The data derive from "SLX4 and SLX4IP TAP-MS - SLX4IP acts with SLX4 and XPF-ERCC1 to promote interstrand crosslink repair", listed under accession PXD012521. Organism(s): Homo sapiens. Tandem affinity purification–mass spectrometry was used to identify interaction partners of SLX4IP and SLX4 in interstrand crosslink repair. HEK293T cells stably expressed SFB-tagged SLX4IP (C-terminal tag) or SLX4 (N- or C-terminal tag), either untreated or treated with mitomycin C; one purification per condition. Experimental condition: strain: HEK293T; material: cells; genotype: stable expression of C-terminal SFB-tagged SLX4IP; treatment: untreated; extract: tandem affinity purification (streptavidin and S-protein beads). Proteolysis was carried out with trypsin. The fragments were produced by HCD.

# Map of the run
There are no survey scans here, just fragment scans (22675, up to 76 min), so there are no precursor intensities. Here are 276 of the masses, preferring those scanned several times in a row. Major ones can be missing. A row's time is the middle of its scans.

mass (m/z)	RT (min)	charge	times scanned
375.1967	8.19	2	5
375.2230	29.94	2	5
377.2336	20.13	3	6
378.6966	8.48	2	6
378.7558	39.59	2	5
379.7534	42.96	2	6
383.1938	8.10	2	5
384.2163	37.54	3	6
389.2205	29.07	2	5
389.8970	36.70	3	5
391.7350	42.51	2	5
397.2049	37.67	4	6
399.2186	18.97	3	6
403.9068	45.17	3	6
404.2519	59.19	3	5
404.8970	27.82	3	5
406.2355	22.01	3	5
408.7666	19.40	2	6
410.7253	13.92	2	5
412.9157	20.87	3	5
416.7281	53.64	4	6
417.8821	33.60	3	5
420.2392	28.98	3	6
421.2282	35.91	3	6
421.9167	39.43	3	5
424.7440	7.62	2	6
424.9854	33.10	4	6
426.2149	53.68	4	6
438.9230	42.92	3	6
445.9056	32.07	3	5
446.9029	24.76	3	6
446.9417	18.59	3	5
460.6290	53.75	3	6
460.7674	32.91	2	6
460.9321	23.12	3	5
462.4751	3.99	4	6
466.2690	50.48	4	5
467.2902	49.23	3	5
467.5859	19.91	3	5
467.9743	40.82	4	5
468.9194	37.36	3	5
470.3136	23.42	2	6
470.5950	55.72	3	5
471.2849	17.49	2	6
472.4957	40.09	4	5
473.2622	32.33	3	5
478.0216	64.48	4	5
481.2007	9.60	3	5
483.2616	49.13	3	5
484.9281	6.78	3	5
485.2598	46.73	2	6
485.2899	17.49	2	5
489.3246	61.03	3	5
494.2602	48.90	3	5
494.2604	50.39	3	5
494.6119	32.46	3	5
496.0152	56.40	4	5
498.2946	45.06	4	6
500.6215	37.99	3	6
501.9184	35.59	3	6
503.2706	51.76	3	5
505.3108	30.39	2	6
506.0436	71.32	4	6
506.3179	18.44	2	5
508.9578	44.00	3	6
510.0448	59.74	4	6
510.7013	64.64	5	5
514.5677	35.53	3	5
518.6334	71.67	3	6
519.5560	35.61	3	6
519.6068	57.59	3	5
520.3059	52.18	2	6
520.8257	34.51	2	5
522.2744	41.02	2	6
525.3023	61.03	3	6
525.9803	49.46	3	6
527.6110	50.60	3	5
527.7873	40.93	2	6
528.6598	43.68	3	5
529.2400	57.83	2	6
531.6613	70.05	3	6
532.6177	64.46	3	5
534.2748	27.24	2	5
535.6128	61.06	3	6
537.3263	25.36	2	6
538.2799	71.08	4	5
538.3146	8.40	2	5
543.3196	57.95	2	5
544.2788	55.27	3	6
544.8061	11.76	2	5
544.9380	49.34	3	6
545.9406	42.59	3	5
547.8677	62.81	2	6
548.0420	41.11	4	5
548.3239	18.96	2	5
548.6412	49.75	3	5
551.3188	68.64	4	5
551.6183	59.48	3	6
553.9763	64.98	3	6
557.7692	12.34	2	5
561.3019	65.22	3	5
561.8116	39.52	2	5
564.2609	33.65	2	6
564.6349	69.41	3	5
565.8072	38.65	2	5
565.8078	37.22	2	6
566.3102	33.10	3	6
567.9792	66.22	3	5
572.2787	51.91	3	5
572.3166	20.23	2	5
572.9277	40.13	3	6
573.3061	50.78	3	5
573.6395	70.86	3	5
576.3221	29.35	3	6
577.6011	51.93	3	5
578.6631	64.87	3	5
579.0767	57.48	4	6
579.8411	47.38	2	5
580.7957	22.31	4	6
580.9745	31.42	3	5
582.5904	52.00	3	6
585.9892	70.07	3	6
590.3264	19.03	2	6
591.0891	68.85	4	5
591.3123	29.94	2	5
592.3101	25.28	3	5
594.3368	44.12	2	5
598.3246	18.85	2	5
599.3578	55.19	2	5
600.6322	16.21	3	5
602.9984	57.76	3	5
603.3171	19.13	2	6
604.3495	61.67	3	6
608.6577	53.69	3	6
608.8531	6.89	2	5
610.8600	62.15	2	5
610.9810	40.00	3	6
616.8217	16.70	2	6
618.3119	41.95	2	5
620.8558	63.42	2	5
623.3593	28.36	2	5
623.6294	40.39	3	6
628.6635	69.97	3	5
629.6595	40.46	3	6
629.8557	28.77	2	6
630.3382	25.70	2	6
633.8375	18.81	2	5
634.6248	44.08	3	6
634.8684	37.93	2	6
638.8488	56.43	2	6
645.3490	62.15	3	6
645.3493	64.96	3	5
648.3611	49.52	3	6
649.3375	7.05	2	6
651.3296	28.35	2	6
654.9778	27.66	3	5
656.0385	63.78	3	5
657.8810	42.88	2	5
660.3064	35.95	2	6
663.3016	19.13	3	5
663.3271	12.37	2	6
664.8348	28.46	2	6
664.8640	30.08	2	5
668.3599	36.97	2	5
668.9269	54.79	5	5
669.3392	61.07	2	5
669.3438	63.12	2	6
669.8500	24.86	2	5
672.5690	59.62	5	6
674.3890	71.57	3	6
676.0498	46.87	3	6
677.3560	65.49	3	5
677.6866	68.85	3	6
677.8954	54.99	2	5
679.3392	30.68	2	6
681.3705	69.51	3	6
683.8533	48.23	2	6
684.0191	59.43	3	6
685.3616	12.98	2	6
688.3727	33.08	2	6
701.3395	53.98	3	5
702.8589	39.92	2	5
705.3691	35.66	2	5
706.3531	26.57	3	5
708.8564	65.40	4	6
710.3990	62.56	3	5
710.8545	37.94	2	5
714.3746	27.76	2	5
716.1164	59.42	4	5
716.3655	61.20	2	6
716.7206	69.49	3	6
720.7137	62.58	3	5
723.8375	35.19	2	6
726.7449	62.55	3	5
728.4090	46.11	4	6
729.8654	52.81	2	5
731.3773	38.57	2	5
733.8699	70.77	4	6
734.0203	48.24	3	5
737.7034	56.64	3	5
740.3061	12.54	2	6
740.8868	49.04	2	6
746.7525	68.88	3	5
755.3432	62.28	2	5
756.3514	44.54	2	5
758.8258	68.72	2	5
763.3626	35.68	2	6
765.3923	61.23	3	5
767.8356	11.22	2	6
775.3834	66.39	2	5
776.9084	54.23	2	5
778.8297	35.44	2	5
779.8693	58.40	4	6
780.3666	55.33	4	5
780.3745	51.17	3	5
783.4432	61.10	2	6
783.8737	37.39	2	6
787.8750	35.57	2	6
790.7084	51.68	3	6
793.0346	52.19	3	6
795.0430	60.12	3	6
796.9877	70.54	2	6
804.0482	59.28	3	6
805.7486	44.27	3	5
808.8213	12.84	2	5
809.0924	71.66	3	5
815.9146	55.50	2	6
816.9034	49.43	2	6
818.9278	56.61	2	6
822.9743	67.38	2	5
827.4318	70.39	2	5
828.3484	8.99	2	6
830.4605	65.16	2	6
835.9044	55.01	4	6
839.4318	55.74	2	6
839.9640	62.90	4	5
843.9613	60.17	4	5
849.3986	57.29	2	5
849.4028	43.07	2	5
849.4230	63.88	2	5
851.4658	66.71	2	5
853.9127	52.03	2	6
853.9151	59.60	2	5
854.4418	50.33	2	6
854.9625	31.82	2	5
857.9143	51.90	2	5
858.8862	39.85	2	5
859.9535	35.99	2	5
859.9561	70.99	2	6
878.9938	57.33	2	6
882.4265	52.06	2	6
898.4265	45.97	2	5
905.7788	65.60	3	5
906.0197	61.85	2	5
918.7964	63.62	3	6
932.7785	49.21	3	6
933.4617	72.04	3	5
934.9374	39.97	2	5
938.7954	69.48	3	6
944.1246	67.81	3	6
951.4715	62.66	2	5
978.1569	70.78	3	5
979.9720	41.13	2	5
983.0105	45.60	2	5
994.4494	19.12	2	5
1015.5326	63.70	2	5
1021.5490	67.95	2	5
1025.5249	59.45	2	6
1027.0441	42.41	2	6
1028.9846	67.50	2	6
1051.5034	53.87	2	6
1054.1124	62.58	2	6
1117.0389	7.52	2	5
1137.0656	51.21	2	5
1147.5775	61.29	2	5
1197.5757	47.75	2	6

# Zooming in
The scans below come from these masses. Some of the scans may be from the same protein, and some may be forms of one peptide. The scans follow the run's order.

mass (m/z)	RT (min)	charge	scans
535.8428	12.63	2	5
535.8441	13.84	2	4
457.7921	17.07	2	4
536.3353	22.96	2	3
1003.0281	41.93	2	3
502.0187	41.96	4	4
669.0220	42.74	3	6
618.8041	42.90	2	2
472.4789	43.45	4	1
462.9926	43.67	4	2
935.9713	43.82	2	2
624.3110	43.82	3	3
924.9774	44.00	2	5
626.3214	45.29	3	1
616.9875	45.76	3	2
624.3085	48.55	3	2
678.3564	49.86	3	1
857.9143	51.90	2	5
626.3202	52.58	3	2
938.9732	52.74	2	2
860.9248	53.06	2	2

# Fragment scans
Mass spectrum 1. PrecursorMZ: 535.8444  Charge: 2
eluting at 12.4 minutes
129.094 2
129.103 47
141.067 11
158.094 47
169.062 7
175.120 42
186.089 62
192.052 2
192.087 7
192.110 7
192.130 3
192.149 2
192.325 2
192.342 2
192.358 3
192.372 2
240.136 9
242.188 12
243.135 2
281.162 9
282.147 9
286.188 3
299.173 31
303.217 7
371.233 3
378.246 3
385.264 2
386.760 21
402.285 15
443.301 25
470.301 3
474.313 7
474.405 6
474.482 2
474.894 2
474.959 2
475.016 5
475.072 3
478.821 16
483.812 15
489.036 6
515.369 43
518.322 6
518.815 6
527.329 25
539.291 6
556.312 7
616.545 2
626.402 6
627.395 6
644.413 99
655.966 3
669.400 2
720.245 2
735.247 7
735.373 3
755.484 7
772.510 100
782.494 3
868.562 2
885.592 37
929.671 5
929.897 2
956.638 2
Peak assignments:
  175.120 y1 +R
  303.217 y2 +K
  402.285 y3 +V
  515.369 y4 +I
  644.413 y5 +E
  772.510 y6 +K
  386.760 y6++
  885.592 y7 +L
  443.301 y7++
  956.638 y8 +A
  478.821 y8++
  186.089 b2 +NA
  299.173 b3 +L
  556.312 b5 +KE
  669.400 b6 +I
  286.188 y2-NH3
  626.402 y5-H2O
  755.484 y6-NH3
  378.246 y6-NH3++
  868.562 y7-NH3
  169.062 b2-NH3
  281.162 b3-H2O
  282.147 b3-NH3
  539.291 b5-NH3
  158.094 a2
  527.329 precursor-NH3++
  242.188 int(LK)
  243.135 int(EI)
  371.233 int(LKE)
  470.301 int(KEIV)
Candidate: NALKEIVKR - 99%
From: Protein SLX4IP (SLX4IP, Q5VYV7)

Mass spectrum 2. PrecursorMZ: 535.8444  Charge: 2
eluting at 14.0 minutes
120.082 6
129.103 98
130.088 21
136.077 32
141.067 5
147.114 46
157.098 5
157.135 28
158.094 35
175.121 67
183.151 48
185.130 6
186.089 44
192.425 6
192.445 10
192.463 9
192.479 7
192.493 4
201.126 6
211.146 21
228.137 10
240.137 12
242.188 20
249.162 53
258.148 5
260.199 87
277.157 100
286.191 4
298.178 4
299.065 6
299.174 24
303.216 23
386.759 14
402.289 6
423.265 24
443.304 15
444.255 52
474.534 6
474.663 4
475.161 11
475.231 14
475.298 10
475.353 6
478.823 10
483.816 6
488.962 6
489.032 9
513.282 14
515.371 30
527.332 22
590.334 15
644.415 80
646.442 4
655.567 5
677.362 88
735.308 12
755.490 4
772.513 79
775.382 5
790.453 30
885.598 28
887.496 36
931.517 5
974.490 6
The same precursor as scan 1, but 2 min later. The peaks in common include scan 1's y3, y4, y5, y6, y6++, y7, y7++ and y8++.
Peak assignments:
  175.121 y1 +R
  303.216 y2 +K
  402.289 y3 +V
  515.371 y4 +I
  644.415 y5 +E
  772.513 y6 +K
  386.759 y6++
  885.598 y7 +L
  443.304 y7++
  478.823 y8++ +A
  186.089 b2 +NA
  299.174 b3 +L
  286.191 y2-NH3
  755.490 y6-NH3
  158.094 a2
  527.332 precursor-NH3++
Candidate: NALKEIVKR - 99%
From: Protein SLX4IP (SLX4IP, Q5VYV7)

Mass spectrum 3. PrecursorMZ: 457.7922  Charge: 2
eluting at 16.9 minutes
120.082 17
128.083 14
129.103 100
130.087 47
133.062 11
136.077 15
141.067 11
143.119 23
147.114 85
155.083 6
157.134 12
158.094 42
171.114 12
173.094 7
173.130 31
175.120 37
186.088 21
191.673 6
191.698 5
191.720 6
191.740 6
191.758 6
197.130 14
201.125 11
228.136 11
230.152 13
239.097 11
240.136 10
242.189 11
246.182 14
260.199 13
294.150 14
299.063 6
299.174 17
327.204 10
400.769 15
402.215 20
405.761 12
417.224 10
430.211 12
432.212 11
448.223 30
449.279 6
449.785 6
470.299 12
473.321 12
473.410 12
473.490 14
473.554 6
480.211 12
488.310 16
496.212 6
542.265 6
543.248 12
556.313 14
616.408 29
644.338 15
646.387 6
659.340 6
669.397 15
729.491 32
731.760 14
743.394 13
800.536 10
Relative to scan 1, this peptide measures about 156.10 Da lighter. The peaks in common include that scan's b2, b3, b5 and b6. Moved by the same mass: that scan's y2 to 147.114 (y1 here), y3 to 246.182 (y2 here), y5 to 488.310 (y4 here), y6 to 616.408 (y5 here), y7 to 729.491 (y6 here).
Peak assignments:
  147.114 y1 +K
  246.182 y2 +V
  488.310 y4 +EI
  616.408 y5 +K
  729.491 y6 +L
  800.536 y7 +A
  400.769 y7++
  186.088 b2 +NA
  299.174 b3 +L
  556.313 b5 +KE
  669.397 b6 +I
  129.103 y1-H2O
  130.087 y1-NH3
  470.299 y4-H2O
  158.094 a2
  449.279 precursor-NH3++
  449.785 precursor-NH3++ 13C
Candidate: NALKEIVK - 99%
From: Protein SLX4IP (SLX4IP, Q5VYV7)

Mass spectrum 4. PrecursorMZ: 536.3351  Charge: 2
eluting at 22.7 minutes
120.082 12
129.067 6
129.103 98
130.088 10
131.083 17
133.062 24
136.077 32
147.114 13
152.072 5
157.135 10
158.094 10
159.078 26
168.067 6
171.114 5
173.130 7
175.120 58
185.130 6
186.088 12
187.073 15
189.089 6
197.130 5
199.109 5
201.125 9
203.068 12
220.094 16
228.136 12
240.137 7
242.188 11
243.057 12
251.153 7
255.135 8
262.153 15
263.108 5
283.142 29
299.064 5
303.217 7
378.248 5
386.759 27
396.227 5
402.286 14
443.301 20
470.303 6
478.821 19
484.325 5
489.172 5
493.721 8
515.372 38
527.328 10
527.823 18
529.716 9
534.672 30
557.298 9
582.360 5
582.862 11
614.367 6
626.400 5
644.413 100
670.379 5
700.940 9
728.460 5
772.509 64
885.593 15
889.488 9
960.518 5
Compared with scan 1, the neutral mass is about 0.98 Da heavier. Shared peaks include that scan's y3, y4, y5, y6, y6++, y7, y7++ and y8++. Moved by the same mass: that scan's b2 to 187.073, b5 to 557.298, b6 to 670.379.
Peak assignments:
  175.120 y1 +R
  303.217 y2 +K
  402.286 y3 +V
  515.372 y4 +I
  644.413 y5 +E
  772.509 y6 +K
  386.759 y6++
  885.593 y7 +L
  443.301 y7++
  478.821 y8++ +A
  187.073 b2 +N[+0.9840]A
  557.298 b5 +LKE
  670.379 b6 +I
  158.094 y1-NH3
  626.400 y5-H2O
  378.248 y6-NH3++
  470.303 y8-NH3++
  159.078 a2
  527.328 precursor-H2O++
  527.823 precursor-NH3++
  157.135 int(AL-CO)
  185.130 int(AL)
  242.188 int(LK)
Candidate: N[+0.9840]ALKEIVKR - 99%
From: Protein SLX4IP (SLX4IP, Q5VYV7)

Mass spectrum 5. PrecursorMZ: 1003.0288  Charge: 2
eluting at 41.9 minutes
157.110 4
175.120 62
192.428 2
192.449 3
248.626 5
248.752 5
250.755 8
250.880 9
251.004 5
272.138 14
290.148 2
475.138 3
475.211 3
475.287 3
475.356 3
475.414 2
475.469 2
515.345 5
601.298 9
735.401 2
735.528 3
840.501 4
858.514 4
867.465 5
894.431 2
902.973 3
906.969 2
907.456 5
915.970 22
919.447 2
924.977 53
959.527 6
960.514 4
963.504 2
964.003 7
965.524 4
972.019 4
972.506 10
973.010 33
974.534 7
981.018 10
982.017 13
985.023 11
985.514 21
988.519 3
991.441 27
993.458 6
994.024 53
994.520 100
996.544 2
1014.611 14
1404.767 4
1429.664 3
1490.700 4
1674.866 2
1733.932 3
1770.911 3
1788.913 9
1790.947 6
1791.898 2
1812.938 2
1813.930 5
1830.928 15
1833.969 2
Peak assignments:
  175.120 y1 +R
  515.345 y4 +IAR
  1014.611 y9
  1404.767 y13
  1733.932 y16 +TVE
  867.465 y16++
  924.977 y17++ +D
  272.138 b2 +RD
  601.298 b5 +TVE
  991.441 b9
  1490.700 b14
  1830.928 b17 +IAR
  915.970 b17++
  157.110 y1-H2O
  1812.938 b17-H2O
  906.969 b17-H2O++
  907.456 b17-NH3++
  994.024 precursor-H2O++
  994.520 precursor-NH3++
Candidate: RDTVETSSDSVIAEIARR - 90%
From: Protein SLX4IP (SLX4IP, Q5VYV7)

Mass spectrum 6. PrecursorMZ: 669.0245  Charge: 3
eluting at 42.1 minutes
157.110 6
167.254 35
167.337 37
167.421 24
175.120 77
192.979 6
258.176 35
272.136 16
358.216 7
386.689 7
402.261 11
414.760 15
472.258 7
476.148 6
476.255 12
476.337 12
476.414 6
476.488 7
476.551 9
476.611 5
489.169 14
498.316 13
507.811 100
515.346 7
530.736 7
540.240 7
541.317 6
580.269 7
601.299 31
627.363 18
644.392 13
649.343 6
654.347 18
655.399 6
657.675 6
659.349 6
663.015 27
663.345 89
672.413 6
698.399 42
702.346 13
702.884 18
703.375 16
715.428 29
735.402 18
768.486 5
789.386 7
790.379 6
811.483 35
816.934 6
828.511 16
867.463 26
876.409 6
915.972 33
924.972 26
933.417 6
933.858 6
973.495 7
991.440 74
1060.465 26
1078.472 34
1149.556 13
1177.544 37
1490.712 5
Same neutral mass as scan 5, in a different charge state and at about the same time. The peaks in common include that scan's b5, b9, b14, b17++, y1, y4, y16++ and y17++.
Peak assignments:
  175.120 y1 +R
  402.261 y3 +AR
  515.346 y4 +I
  258.176 y4++
  644.392 y5 +E
  715.428 y6 +A
  358.216 y6++
  828.511 y7 +I
  414.760 y7++
  507.811 y9++ +SV
  702.884 y13++
  816.934 y15++ +VE
  867.463 y16++ +T
  924.972 y17++ +D
  272.136 b2 +RD
  472.258 b4 +TV
  601.299 b5 +E
  702.346 b6 +T
  789.386 b7 +S
  876.409 b8 +S
  991.440 b9 +D
  1078.472 b10 +S
  1177.544 b11 +V
  1490.712 b14 +IAE
  915.972 b17++ +IAR
  157.110 y1-H2O
  498.316 y4-NH3
  627.363 y5-NH3
  698.399 y6-NH3
  811.483 y7-NH3
  1060.465 b10-H2O
  530.736 b10-H2O++
  580.269 b11-H2O++
  663.015 precursor-H2O+++
  663.345 precursor-NH3+++
Candidate: RDTVETSSDSVIAEIARR - 99%
From: Protein SLX4IP (SLX4IP, Q5VYV7)

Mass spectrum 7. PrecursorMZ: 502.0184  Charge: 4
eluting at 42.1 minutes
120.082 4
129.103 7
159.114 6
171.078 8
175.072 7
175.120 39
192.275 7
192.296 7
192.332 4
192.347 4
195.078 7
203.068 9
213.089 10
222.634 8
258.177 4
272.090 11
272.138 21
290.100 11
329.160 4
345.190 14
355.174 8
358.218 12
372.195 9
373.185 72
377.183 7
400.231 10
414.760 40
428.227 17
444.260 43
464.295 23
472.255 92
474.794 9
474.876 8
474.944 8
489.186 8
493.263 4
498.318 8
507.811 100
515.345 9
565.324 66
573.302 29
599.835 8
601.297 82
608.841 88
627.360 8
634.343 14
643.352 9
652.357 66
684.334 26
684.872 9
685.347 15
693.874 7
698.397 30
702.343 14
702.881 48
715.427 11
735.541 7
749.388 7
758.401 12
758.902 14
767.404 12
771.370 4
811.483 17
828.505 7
Same neutral mass as scan 5, in a different charge state and at about the same time. Recurring here: scan 5's b2, b5, y1 and y4.
Peak assignments:
  175.120 y1 +R
  515.345 y4 +IAR
  258.177 y4++
  715.427 y6 +AE
  358.218 y6++
  828.505 y7 +I
  414.760 y7++
  464.295 y8++ +V
  507.811 y9++ +S
  565.324 y10++ +D
  608.841 y11++ +S
  652.357 y12++ +S
  702.881 y13++ +T
  767.404 y14++ +E
  272.138 b2 +RD
  373.185 b3 +T
  472.255 b4 +V
  601.297 b5 +E
  702.343 b6 +T
  498.318 y4-NH3
  627.360 y5-NH3
  698.397 y6-NH3
  811.483 y7-NH3
  599.835 y11-H2O++
  643.352 y12-H2O++
  693.874 y13-H2O++
  758.401 y14-H2O++
  355.174 b3-H2O
  684.334 b6-H2O
  771.370 b7-H2O
  345.190 a3
  444.260 a4
  573.302 a5
  175.072 int(SS)
  203.068 int(SD)
  272.090 int(SSD-H2O)
  290.100 int(SSD)
  758.902 y14-H2O++ 13C
Candidate: RDTVETSSDSVIAEIARR - 99%
From: Protein SLX4IP (SLX4IP, Q5VYV7)

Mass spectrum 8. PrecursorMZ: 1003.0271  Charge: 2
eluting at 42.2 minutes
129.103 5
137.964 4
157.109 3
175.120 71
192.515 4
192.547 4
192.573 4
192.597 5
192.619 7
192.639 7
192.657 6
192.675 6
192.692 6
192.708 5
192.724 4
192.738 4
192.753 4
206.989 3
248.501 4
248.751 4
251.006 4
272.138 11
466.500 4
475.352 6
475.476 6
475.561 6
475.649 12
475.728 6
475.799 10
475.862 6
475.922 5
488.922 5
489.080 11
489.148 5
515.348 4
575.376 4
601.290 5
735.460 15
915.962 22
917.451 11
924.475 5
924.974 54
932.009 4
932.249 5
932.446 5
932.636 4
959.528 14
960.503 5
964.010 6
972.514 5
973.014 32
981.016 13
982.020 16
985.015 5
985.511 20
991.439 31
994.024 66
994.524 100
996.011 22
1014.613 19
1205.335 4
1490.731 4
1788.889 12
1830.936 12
Same precursor as scan 5 and at about the same time. The peaks in common include that scan's b2, b9, b17, b17++, y1, y4, y9 and y17++.
Peak assignments:
  175.120 y1 +R
  515.348 y4 +IAR
  1014.613 y9
  924.974 y17++
  272.138 b2 +RD
  991.439 b9
  1830.936 b17
  915.962 b17++
  157.109 y1-H2O
  994.024 precursor-H2O++
  994.524 precursor-NH3++
Candidate: RDTVETSSDSVIAEIARR - 90%
From: Protein SLX4IP (SLX4IP, Q5VYV7)

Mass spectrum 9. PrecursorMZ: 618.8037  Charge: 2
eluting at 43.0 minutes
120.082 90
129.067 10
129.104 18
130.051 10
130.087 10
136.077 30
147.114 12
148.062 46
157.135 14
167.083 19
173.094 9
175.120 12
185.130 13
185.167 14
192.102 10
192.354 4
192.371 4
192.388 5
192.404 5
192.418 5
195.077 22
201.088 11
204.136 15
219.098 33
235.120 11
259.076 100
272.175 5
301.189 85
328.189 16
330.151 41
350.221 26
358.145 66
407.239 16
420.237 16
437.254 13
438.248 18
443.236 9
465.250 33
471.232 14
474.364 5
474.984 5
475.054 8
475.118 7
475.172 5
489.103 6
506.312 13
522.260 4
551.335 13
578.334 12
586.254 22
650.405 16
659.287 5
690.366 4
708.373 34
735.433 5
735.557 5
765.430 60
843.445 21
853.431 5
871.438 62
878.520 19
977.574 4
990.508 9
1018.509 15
Peak assignments:
  148.062 y1 +E
  219.098 y2 +A
  350.221 b3 +VLH
  407.239 b4 +G
  506.312 b5 +V
  708.373 b7 +SD
  871.438 b8 +Y
  1018.509 b9 +F
  130.051 y1-H2O
  201.088 y2-H2O
  690.366 b7-H2O
  853.431 b8-H2O
  185.167 a2
  843.445 a8
  990.508 a9
  120.082 F immonium
  136.077 Y immonium
Candidate: VLHGVSDYFAE - 99%
From: Protein SLX4IP (SLX4IP, Q5VYV7)

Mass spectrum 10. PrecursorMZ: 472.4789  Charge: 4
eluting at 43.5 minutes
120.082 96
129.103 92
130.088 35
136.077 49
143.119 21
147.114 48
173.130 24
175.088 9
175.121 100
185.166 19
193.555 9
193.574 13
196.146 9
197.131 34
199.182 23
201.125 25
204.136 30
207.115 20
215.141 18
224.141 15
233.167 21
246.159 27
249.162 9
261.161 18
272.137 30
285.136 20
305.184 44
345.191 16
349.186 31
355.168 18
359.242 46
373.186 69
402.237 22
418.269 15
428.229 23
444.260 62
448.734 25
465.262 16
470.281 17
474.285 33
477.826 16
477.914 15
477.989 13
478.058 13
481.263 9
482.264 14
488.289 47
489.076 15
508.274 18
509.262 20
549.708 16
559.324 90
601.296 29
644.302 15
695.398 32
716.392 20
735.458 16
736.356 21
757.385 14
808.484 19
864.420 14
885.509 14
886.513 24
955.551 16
Relative to scan 5, the neutral mass is about 118.16 Da lighter. Shared peaks include that scan's b2, b5 and y1.
Peak assignments:
  175.121 y1 +R
  246.159 y2 +A
  359.242 y3 +I
  488.289 y4 +E
  559.324 y5 +A
  272.137 b2 +RD
  373.186 b3 +T
  601.296 b5 +VE
  470.281 y4-H2O
  549.708 b10-H2O++
  345.191 a3
Candidate: RDTVETSSDSVIAEIAR with a calcium ion in place of two protons (+37.947 Da); the site is not settled - 90%
From: Protein SLX4IP (SLX4IP, Q5VYV7)

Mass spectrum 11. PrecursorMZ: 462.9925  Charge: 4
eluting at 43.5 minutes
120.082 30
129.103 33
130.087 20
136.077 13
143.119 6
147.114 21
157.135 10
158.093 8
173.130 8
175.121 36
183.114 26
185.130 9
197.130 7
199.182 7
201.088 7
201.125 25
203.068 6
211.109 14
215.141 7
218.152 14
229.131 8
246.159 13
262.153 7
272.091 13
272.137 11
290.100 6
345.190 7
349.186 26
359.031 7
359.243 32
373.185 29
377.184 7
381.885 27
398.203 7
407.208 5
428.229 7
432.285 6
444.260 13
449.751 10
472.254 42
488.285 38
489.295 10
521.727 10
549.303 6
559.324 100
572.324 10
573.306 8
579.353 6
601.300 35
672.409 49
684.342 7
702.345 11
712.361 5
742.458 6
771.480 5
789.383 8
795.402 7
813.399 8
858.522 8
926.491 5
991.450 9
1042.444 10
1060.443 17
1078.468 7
Against scan 10, the neutral mass is about 37.95 Da lighter. Shared peaks include scan 10's b2, b3, b5, y1, y2, y3, y4 and y5.
Peak assignments:
  175.121 y1 +R
  246.159 y2 +A
  359.243 y3 +I
  488.285 y4 +E
  559.324 y5 +A
  672.409 y6 +I
  771.480 y7 +V
  858.522 y8 +S
  272.137 b2 +RD
  373.185 b3 +T
  472.254 b4 +V
  601.300 b5 +E
  702.345 b6 +T
  789.383 b7 +S
  991.450 b9 +SD
  1078.468 b10 +S
  158.093 y1-NH3
  229.131 y2-NH3
  684.342 b6-H2O
  345.190 a3
  444.260 a4
  573.306 a5
  157.135 int(IA-CO)
  173.130 int(TV-CO)
  183.114 int(TV-H2O)
  185.130 int(IA)
  201.088 int(AE)
  201.125 int(TV)
  203.068 int(SD)
  272.091 int(SSD-H2O)
  290.100 int(SSD)
Candidate: RDTVETSSDSVIAEIAR - 99%
From: Protein SLX4IP (SLX4IP, Q5VYV7)

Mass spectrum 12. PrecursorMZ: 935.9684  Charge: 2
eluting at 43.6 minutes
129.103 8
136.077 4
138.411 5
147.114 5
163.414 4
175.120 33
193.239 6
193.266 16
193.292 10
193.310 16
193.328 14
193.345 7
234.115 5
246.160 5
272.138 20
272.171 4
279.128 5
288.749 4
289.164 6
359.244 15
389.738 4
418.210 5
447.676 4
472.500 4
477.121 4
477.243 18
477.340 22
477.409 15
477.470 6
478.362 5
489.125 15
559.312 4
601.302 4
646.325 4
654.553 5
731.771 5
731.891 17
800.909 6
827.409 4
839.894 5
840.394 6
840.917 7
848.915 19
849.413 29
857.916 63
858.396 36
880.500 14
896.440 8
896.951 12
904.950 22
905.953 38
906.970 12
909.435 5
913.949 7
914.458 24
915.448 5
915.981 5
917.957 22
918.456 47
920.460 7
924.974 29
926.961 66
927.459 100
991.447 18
Peak assignments:
  175.120 y1 +R
  246.160 y2 +A
  359.244 y3 +I
  880.500 y8
  857.916 y16++
  272.138 b2 +RD
  601.302 b5 +TVE
  991.447 b9
  848.915 b16++
  849.413 y16-NH3++
  858.396 b8-H2O
  840.394 b16-NH3++
  926.961 precursor-H2O++
  927.459 precursor-NH3++
Candidate: RDTVETSSDSVIAEIAR plus a sodium ion in place of a proton (+21.982 Da), site not determined - 35% or anything else - 65%
From: Protein SLX4IP (SLX4IP, Q5VYV7), if the peptide is right

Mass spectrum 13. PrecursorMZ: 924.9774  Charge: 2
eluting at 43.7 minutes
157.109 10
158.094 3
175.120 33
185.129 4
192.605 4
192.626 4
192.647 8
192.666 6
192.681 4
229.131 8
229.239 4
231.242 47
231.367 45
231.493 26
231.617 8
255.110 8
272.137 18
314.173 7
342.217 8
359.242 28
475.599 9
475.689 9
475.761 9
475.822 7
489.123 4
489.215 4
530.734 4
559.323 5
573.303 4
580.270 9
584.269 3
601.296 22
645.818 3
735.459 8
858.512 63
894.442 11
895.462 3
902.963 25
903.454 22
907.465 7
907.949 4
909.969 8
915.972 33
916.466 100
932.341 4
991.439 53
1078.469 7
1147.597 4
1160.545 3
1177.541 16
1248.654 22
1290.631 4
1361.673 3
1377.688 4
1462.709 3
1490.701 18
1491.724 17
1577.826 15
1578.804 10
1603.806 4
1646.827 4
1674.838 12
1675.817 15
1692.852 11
Same neutral mass as scan 11, in a different charge state and at about the same time. Recurring here: scan 11's b2, b5, b9, b10, y1, y3, y5 and y8.
Peak assignments:
  175.120 y1 +R
  359.242 y3 +IA
  559.323 y5 +AE
  858.512 y8 +SVI
  1147.597 y11 +SSD
  1248.654 y12 +T
  1377.688 y13 +E
  1577.826 y15 +TV
  1692.852 y16 +D
  272.137 b2 +RD
  601.296 b5 +TVE
  991.439 b9
  1078.469 b10 +S
  1177.541 b11 +V
  1290.631 b12 +I
  645.818 b12++
  1361.673 b13 +A
  1490.701 b14 +E
  1603.806 b15 +I
  1674.838 b16 +A
  157.109 y1-H2O
  158.094 y1-NH3
  229.131 y2-NH3
  342.217 y3-NH3
  1675.817 y16-NH3
  255.110 b2-NH3
  584.269 b5-NH3
  530.734 b10-H2O++
  580.270 b11-H2O++
  573.303 a5
  1462.709 a14
  1646.827 a16
  915.972 precursor-H2O++
  916.466 precursor-NH3++
  185.129 int(IA)
  314.173 int(IAE)
Candidate: RDTVETSSDSVIAEIAR - 99%
From: Protein SLX4IP (SLX4IP, Q5VYV7)

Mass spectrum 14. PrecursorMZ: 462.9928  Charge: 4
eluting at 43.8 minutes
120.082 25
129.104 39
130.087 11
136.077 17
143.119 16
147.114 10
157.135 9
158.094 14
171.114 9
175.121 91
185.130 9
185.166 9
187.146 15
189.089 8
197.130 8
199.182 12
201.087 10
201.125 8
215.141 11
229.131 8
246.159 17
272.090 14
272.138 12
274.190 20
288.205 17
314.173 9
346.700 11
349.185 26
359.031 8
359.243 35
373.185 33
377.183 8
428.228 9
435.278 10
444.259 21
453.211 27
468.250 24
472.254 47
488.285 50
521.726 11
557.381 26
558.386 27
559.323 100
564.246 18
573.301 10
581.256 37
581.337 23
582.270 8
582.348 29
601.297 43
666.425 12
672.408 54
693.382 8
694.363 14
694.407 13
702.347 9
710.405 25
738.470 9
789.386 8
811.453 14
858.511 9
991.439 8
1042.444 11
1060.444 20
The same precursor as scan 11 and at about the same time. The peaks in common include that scan's b9, y1, y2, y3, y4, y5, y6 and y8.
Peak assignments:
  175.121 y1 +R
  246.159 y2 +A
  359.243 y3 +I
  488.285 y4 +E
  559.323 y5 +A
  672.408 y6 +I
  858.511 y8 +SV
  272.138 b2 +RD
  373.185 b3 +T
  472.254 b4 +V
  601.297 b5 +E
  702.347 b6 +T
  789.386 b7 +S
  991.439 b9 +SD
  158.094 y1-NH3
  229.131 y2-NH3
  444.259 a4
  573.301 a5
  157.135 int(IA-CO)
  185.130 int(IA)
  189.089 int(TS)
  201.087 int(AE)
  201.125 int(TV)
  314.173 int(IAE)
Candidate: RDTVETSSDSVIAEIAR - 99%
From: Protein SLX4IP (SLX4IP, Q5VYV7)

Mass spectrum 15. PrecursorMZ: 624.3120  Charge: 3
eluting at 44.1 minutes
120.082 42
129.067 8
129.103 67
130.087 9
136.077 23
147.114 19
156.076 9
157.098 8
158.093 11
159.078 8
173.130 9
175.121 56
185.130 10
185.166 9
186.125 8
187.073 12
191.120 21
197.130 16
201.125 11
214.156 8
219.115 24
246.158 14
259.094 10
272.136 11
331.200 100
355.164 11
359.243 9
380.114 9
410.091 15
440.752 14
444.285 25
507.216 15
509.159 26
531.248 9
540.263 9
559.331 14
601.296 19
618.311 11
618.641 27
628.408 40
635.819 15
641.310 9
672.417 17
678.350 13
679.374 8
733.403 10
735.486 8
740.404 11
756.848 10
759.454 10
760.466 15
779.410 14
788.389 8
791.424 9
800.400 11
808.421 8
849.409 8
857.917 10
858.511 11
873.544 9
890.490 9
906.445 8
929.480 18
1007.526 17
Relative to scan 14, this peptide measures about 21.97 Da heavier. Recurring here: that scan's b2, b5, y1, y2, y3, y5, y6 and y8.
Peak assignments:
  175.121 y1 +R
  246.158 y2 +A
  359.243 y3 +I
  559.331 y5 +AE
  672.417 y6 +I
  858.511 y8 +SV
  635.819 y12++
  800.400 y15++ +TVE
  857.917 y16++ +D
  272.136 b2 +RD
  601.296 b5 +TVE
  507.216 b9++
  756.848 b14++
  158.093 y1-NH3
  849.409 y16-NH3++
  618.311 precursor-H2O+++
  618.641 precursor-NH3+++
Candidate: RDTVETSSDSVIAEIAR with a sodium ion in place of a proton (+21.982 Da); the site is not settled - 90%
From: Protein SLX4IP (SLX4IP, Q5VYV7)

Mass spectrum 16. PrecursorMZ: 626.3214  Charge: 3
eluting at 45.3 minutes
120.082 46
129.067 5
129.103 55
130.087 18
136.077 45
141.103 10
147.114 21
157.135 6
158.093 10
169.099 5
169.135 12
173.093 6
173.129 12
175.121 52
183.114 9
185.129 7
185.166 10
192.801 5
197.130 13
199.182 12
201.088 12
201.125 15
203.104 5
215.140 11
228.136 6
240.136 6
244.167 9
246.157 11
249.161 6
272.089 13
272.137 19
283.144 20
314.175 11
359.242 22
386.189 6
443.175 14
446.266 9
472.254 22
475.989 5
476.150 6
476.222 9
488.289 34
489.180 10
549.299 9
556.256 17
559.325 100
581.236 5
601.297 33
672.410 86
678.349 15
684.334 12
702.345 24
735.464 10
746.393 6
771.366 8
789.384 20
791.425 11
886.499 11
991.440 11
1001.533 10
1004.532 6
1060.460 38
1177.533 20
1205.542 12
Against scan 14, this peptide measures about 28.00 Da heavier. Shared peaks include scan 14's b7, b9, y1, y2, y3, y4, y5 and y6. Moved by the same mass: that scan's y8 to 886.499.
Peak assignments:
  175.121 y1 +R
  246.157 y2 +A
  359.242 y3 +I
  488.289 y4 +E
  559.325 y5 +A
  672.410 y6 +I
  886.499 y8 +S[+27.9949]V
  1001.533 y9 +D
  272.137 b2 +RD
  472.254 b4 +TV
  601.297 b5 +E
  702.345 b6 +T
  789.384 b7 +S
  991.440 b9 +SD
  1205.542 b11 +S[+27.9949]V
  158.093 y1-NH3
  684.334 b6-H2O
  771.366 b7-H2O
  386.189 b7-H2O++
  1177.533 a11
  157.135 int(IA-CO)
  173.093 int(AE-CO)
  173.129 int(TV-CO)
  183.114 int(TV-H2O)
  185.129 int(IA)
  201.088 int(AE)
  201.125 int(TV)
  314.175 int(IAE)
Candidate: RDTVETSSDS[+27.9949]VIAEIAR - 75% or anything else - 25%
From: Protein SLX4IP (SLX4IP, Q5VYV7), if the peptide is right

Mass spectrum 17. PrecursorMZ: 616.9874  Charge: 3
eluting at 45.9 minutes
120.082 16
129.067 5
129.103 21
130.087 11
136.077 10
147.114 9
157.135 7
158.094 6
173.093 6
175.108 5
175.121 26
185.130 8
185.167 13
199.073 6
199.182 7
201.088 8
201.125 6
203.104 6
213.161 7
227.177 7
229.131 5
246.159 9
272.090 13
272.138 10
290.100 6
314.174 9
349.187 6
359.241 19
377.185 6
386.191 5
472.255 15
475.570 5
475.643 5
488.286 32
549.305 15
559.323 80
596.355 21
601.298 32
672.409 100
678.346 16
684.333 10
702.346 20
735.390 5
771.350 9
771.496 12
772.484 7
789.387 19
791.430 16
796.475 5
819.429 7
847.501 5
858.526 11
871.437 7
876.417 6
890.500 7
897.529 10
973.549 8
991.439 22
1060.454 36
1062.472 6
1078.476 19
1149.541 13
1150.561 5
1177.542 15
Same neutral mass as scan 13, in a different charge state, but 2 min later. Shared peaks include that scan's b2, b5, b9, b10, b11, y1, y3 and y5.
Peak assignments:
  175.121 y1 +R
  246.159 y2 +A
  359.241 y3 +I
  488.286 y4 +E
  559.323 y5 +A
  672.409 y6 +I
  272.138 b2 +RD
  472.255 b4 +TV
  601.298 b5 +E
  702.346 b6 +T
  789.387 b7 +S
  876.417 b8 +S
  991.439 b9 +D
  1078.476 b10 +S
  1177.542 b11 +V
  158.094 y1-NH3
  229.131 y2-NH3
  684.333 b6-H2O
  386.191 b7-H2O++
  1060.454 b10-H2O
  1149.541 a11
  157.135 int(IA-CO)
  173.093 int(AE-CO)
  185.130 int(IA)
  185.167 int(VI-CO)
  201.088 int(AE)
  201.125 int(TV)
  213.161 int(VI)
  272.090 int(SSD-H2O)
  290.100 int(SSD)
  314.174 int(IAE)
Candidate: RDTVETSSDSVIAEIAR - 99%
From: Protein SLX4IP (SLX4IP, Q5VYV7)

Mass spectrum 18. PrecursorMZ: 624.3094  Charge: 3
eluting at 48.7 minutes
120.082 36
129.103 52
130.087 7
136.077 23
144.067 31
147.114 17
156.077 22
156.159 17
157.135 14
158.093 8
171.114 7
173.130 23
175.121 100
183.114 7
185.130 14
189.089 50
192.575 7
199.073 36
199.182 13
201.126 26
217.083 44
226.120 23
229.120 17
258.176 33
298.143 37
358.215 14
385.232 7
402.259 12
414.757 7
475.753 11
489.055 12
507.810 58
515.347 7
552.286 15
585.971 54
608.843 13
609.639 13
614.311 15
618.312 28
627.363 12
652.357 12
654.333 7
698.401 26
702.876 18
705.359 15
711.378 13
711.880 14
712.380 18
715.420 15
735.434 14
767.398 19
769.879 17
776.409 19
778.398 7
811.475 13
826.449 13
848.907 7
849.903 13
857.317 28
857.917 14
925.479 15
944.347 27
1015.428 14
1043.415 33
Relative to scan 8, the neutral mass is about 134.13 Da lighter. Shared peaks include scan 8's y1 and y4. Moved by the same mass, divided by the ion's charge: that scan's b9 to 857.317 (b8 here), b17++ to 848.907 (b16++ here).
Peak assignments:
  175.121 y1 +R
  402.259 y3 +AR
  515.347 y4 +I
  258.176 y4++
  715.420 y6 +AE
  358.215 y6++
  414.757 y7++ +I
  507.810 y9++ +SV
  608.843 y11++ +SD
  652.357 y12++ +S
  702.876 y13++ +T
  767.398 y14++ +E
  857.317 b8
  944.347 b9 +S
  1043.415 b10 +V
  848.907 b16++
  158.093 y1-NH3
  385.232 y3-NH3
  627.363 y5-NH3
  698.401 y6-NH3
  811.475 y7-NH3
  1015.428 a10
  618.312 precursor-H2O+++
Candidate: DTVETSSDSVIAEIARR plus a sodium ion in place of a proton (+21.982 Da), site not determined - 90%
From: Protein SLX4IP (SLX4IP, Q5VYV7)

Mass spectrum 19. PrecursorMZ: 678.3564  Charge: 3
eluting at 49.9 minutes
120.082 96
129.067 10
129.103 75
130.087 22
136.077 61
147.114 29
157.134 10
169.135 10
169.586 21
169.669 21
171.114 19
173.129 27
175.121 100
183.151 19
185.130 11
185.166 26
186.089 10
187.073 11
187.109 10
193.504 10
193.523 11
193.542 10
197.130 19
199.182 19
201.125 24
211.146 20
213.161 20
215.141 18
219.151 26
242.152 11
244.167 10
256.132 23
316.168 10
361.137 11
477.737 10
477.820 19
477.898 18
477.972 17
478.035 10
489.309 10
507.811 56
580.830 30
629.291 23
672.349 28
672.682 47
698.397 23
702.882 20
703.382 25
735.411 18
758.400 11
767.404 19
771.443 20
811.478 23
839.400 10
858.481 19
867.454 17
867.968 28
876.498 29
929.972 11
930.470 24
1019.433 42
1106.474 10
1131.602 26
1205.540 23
Peak assignments:
  175.121 y1 +R
  507.811 y9++
  702.882 y13++
  767.404 y14++ +E
  629.291 b5
  1019.433 b9
  1106.474 b10 +S
  1205.540 b11 +V
  929.972 b17++
  698.397 y6-NH3
  758.400 y14-H2O++
  672.349 precursor-H2O+++
  672.682 precursor-NH3+++
  703.382 y13++ 13C
  930.470 b17++ 13C
Candidate: [+27.9949]-RDTVETSSDSVIAEIARR - 25% or anything else - 75%
From: Protein SLX4IP (SLX4IP, Q5VYV7), if the peptide is right

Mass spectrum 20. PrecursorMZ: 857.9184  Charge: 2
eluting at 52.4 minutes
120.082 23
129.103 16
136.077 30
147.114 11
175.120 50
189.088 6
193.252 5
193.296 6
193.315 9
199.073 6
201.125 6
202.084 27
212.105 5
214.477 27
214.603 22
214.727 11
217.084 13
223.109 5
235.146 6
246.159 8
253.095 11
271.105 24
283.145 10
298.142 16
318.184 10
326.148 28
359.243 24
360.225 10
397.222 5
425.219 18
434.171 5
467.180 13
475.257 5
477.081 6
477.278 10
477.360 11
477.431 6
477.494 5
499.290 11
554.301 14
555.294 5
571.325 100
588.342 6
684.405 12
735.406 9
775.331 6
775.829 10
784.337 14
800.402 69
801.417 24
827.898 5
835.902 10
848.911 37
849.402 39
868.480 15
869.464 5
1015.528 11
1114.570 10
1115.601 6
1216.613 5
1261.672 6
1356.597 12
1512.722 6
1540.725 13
Peak assignments:
  175.120 y1 +R
  246.159 y2 +A
  359.243 y3 +I
  800.402 y15++
  217.084 b2 +DT
  467.180 b4 +VE[+21.9819]
  1356.597 b13
  1540.725 b15 +IA
  199.073 b2-H2O
  298.142 b3-H2O
  189.088 a2
  1512.722 a15
  848.911 precursor-H2O++
  849.402 precursor-NH3++
Candidate: DTVETSSDSVIAEIAR with a sodium ion in place of a proton (+21.982 Da); the site is not settled - 40% or anything else - 60%
From: Protein SLX4IP (SLX4IP, Q5VYV7), if the peptide is right

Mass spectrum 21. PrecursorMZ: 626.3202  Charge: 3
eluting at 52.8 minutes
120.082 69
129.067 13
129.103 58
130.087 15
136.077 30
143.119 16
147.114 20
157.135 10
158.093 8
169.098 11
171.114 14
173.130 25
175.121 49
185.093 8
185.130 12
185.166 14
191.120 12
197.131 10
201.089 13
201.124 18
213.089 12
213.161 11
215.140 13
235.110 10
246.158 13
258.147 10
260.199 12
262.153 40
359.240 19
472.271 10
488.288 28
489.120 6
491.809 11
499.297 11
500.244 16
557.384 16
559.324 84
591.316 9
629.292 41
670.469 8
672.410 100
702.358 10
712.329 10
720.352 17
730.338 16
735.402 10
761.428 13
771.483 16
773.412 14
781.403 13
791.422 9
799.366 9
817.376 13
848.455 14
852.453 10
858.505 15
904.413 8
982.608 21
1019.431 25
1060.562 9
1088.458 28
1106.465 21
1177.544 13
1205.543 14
Compared with scan 14, the neutral mass is about 28.00 Da heavier. Recurring here: scan 14's y1, y2, y3, y4, y5, y6 and y8. Shifted by that mass: that scan's b4 to 500.244, b5 to 629.292, b6 to 730.338, b7 to 817.376, b9 to 1019.431.
Peak assignments:
  175.121 y1 +R
  246.158 y2 +A
  359.240 y3 +I
  488.288 y4 +E
  559.324 y5 +A
  672.410 y6 +I
  771.483 y7 +V
  858.505 y8 +S
  1060.562 y10 +SD
  201.089 b3++ +[+27.9949]-RDT
  500.244 b4 +V
  629.292 b5 +E
  730.338 b6 +T
  817.376 b7 +S
  904.413 b8 +S
  1019.431 b9 +D
  1106.465 b10 +S
  1205.543 b11 +V
  158.093 y1-NH3
  712.329 b6-H2O
  799.366 b7-H2O
  1088.458 b10-H2O
  1177.544 a11
  157.135 int(IA-CO)
  173.130 int(TV-CO)
  185.130 int(IA)
  185.166 int(VI-CO)
  201.124 int(TV)
  213.161 int(VI)
Candidate: [+27.9949]-RDTVETSSDSVIAEIAR - 60% or RDT[+27.9949]VETSSDSVIAEIAR - 15% or anything else - 25%
The site of the modification is ambiguous.
From: Protein SLX4IP (SLX4IP, Q5VYV7), if the peptide is right

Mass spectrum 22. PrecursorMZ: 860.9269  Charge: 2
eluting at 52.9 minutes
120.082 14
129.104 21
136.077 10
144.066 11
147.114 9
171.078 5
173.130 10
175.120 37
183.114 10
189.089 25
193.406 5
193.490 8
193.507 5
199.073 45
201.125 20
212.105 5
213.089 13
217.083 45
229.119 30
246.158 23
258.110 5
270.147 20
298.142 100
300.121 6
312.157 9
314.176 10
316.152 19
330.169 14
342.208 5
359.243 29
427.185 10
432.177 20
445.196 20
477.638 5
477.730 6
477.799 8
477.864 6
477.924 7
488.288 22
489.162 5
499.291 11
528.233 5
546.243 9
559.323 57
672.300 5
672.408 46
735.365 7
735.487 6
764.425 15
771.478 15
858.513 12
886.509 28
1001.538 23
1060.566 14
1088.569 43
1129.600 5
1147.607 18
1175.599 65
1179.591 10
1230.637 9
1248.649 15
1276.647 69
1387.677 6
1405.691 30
Compared with scan 13, the neutral mass is about 128.10 Da lighter. Recurring here: that scan's y1, y3 and y5.
Peak assignments:
  175.120 y1 +R
  246.158 y2 +A
  359.243 y3 +I
  488.288 y4 +E
  559.323 y5 +A
  672.408 y6 +I
  771.478 y7 +V
  886.509 y8 +S[+27.9949]
  1001.538 y9 +D
  1088.569 y10 +S
  1175.599 y11 +S
  1276.647 y12 +T
  1405.691 y13 +E
  217.083 b2 +DT
  316.152 b3 +V
  445.196 b4 +E
  546.243 b5 +T
  1387.677 y13-H2O
  199.073 b2-H2O
  298.142 b3-H2O
  427.185 b4-H2O
  528.233 b5-H2O
  189.089 a2
  173.130 int(TV-CO)
  183.114 int(TV-H2O)
  201.125 int(TV)
  229.119 int(VE)
  312.157 int(TVE-H2O)
  314.176 int(IAE)
  330.169 int(TVE)
Candidate: DTVETSSDS[+27.9949]VIAEIAR - 85% or anything else - 15%
From: Protein SLX4IP (SLX4IP, Q5VYV7)

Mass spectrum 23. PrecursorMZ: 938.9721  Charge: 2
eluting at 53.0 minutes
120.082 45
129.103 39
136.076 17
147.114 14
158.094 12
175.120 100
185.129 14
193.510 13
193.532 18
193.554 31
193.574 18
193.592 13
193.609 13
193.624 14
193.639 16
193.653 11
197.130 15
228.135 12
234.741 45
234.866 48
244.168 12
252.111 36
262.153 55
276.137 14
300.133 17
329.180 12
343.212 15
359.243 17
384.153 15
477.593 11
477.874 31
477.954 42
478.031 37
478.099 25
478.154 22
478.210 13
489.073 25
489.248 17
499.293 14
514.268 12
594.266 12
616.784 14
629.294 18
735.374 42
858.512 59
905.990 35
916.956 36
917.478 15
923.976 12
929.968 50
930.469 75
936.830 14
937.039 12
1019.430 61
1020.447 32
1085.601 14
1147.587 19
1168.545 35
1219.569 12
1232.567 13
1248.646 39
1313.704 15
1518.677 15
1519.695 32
Peak assignments:
  175.120 y1 +R
  359.243 y3 +IA
  858.512 y8
  1248.646 y12
  300.133 b2 +[+27.9949]-RD
  629.294 b5 +TVE
  1019.430 b9
  158.094 y1-NH3
  384.153 b3-NH3
  594.266 b11-H2O++
  929.968 precursor-H2O++
  930.469 precursor-H2O++ 13C
Candidate: [+27.9949]-RDTVETSSDSVIAEIAR - 35% or anything else - 65%
From: Protein SLX4IP (SLX4IP, Q5VYV7), if the peptide is right

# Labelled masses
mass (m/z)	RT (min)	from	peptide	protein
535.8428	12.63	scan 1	NALKEIVKR	SLX4IP
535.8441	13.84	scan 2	NALKEIVKR	SLX4IP
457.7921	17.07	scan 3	NALKEIVK	SLX4IP
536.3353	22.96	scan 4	N[+0.9840]ALKEIVKR	SLX4IP
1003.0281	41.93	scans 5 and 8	RDTVETSSDSVIAEIARR	SLX4IP
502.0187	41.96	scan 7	RDTVETSSDSVIAEIARR	SLX4IP
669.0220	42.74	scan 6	RDTVETSSDSVIAEIARR	SLX4IP
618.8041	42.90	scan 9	VLHGVSDYFAE	SLX4IP
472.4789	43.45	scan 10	RDTVETSSDSVIAEIAR + a calcium ion in place of two protons (+37.947 Da) (site open)	SLX4IP
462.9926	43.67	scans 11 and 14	RDTVETSSDSVIAEIAR	SLX4IP
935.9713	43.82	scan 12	RDTVETSSDSVIAEIAR plus a sodium ion in place of a proton (+21.982 Da), site not determined (only a guess)	SLX4IP, if the peptide is right
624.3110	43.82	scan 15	RDTVETSSDSVIAEIAR + a sodium ion in place of a proton (+21.982 Da) (site open)	SLX4IP
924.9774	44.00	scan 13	RDTVETSSDSVIAEIAR	SLX4IP
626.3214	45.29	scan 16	RDTVETSSDS[+27.9949]VIAEIAR (uncertain)	SLX4IP, if the peptide is right
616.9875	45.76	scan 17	RDTVETSSDSVIAEIAR	SLX4IP
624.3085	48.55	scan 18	DTVETSSDSVIAEIARR plus a sodium ion in place of a proton (+21.982 Da), site not determined	SLX4IP
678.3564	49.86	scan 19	[+27.9949]-RDTVETSSDSVIAEIARR (only a guess)	SLX4IP, if the peptide is right
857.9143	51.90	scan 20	DTVETSSDSVIAEIAR with a sodium ion in place of a proton (+21.982 Da); the site is not settled (only a guess)	SLX4IP, if the peptide is right
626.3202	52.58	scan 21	[+27.9949]-RDTVETSSDSVIAEIAR (uncertain)	SLX4IP, if the peptide is right
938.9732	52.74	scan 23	[+27.9949]-RDTVETSSDSVIAEIAR (only a guess)	SLX4IP, if the peptide is right
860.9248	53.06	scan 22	DTVETSSDS[+27.9949]VIAEIAR	SLX4IP

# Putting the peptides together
- Scans 1, 2, 3, 4, 5, 6, 7, 8, 9, 10, 11, 13, 14, 15, 17, 18 and 22: 7 peptides of Protein SLX4IP (SLX4IP, Q5VYV7). These scans cover residues 139-149, 164-172 and 187-204 of its 408 residues. Scans 12, 16, 19, 20, 21 and 23 may belong here too.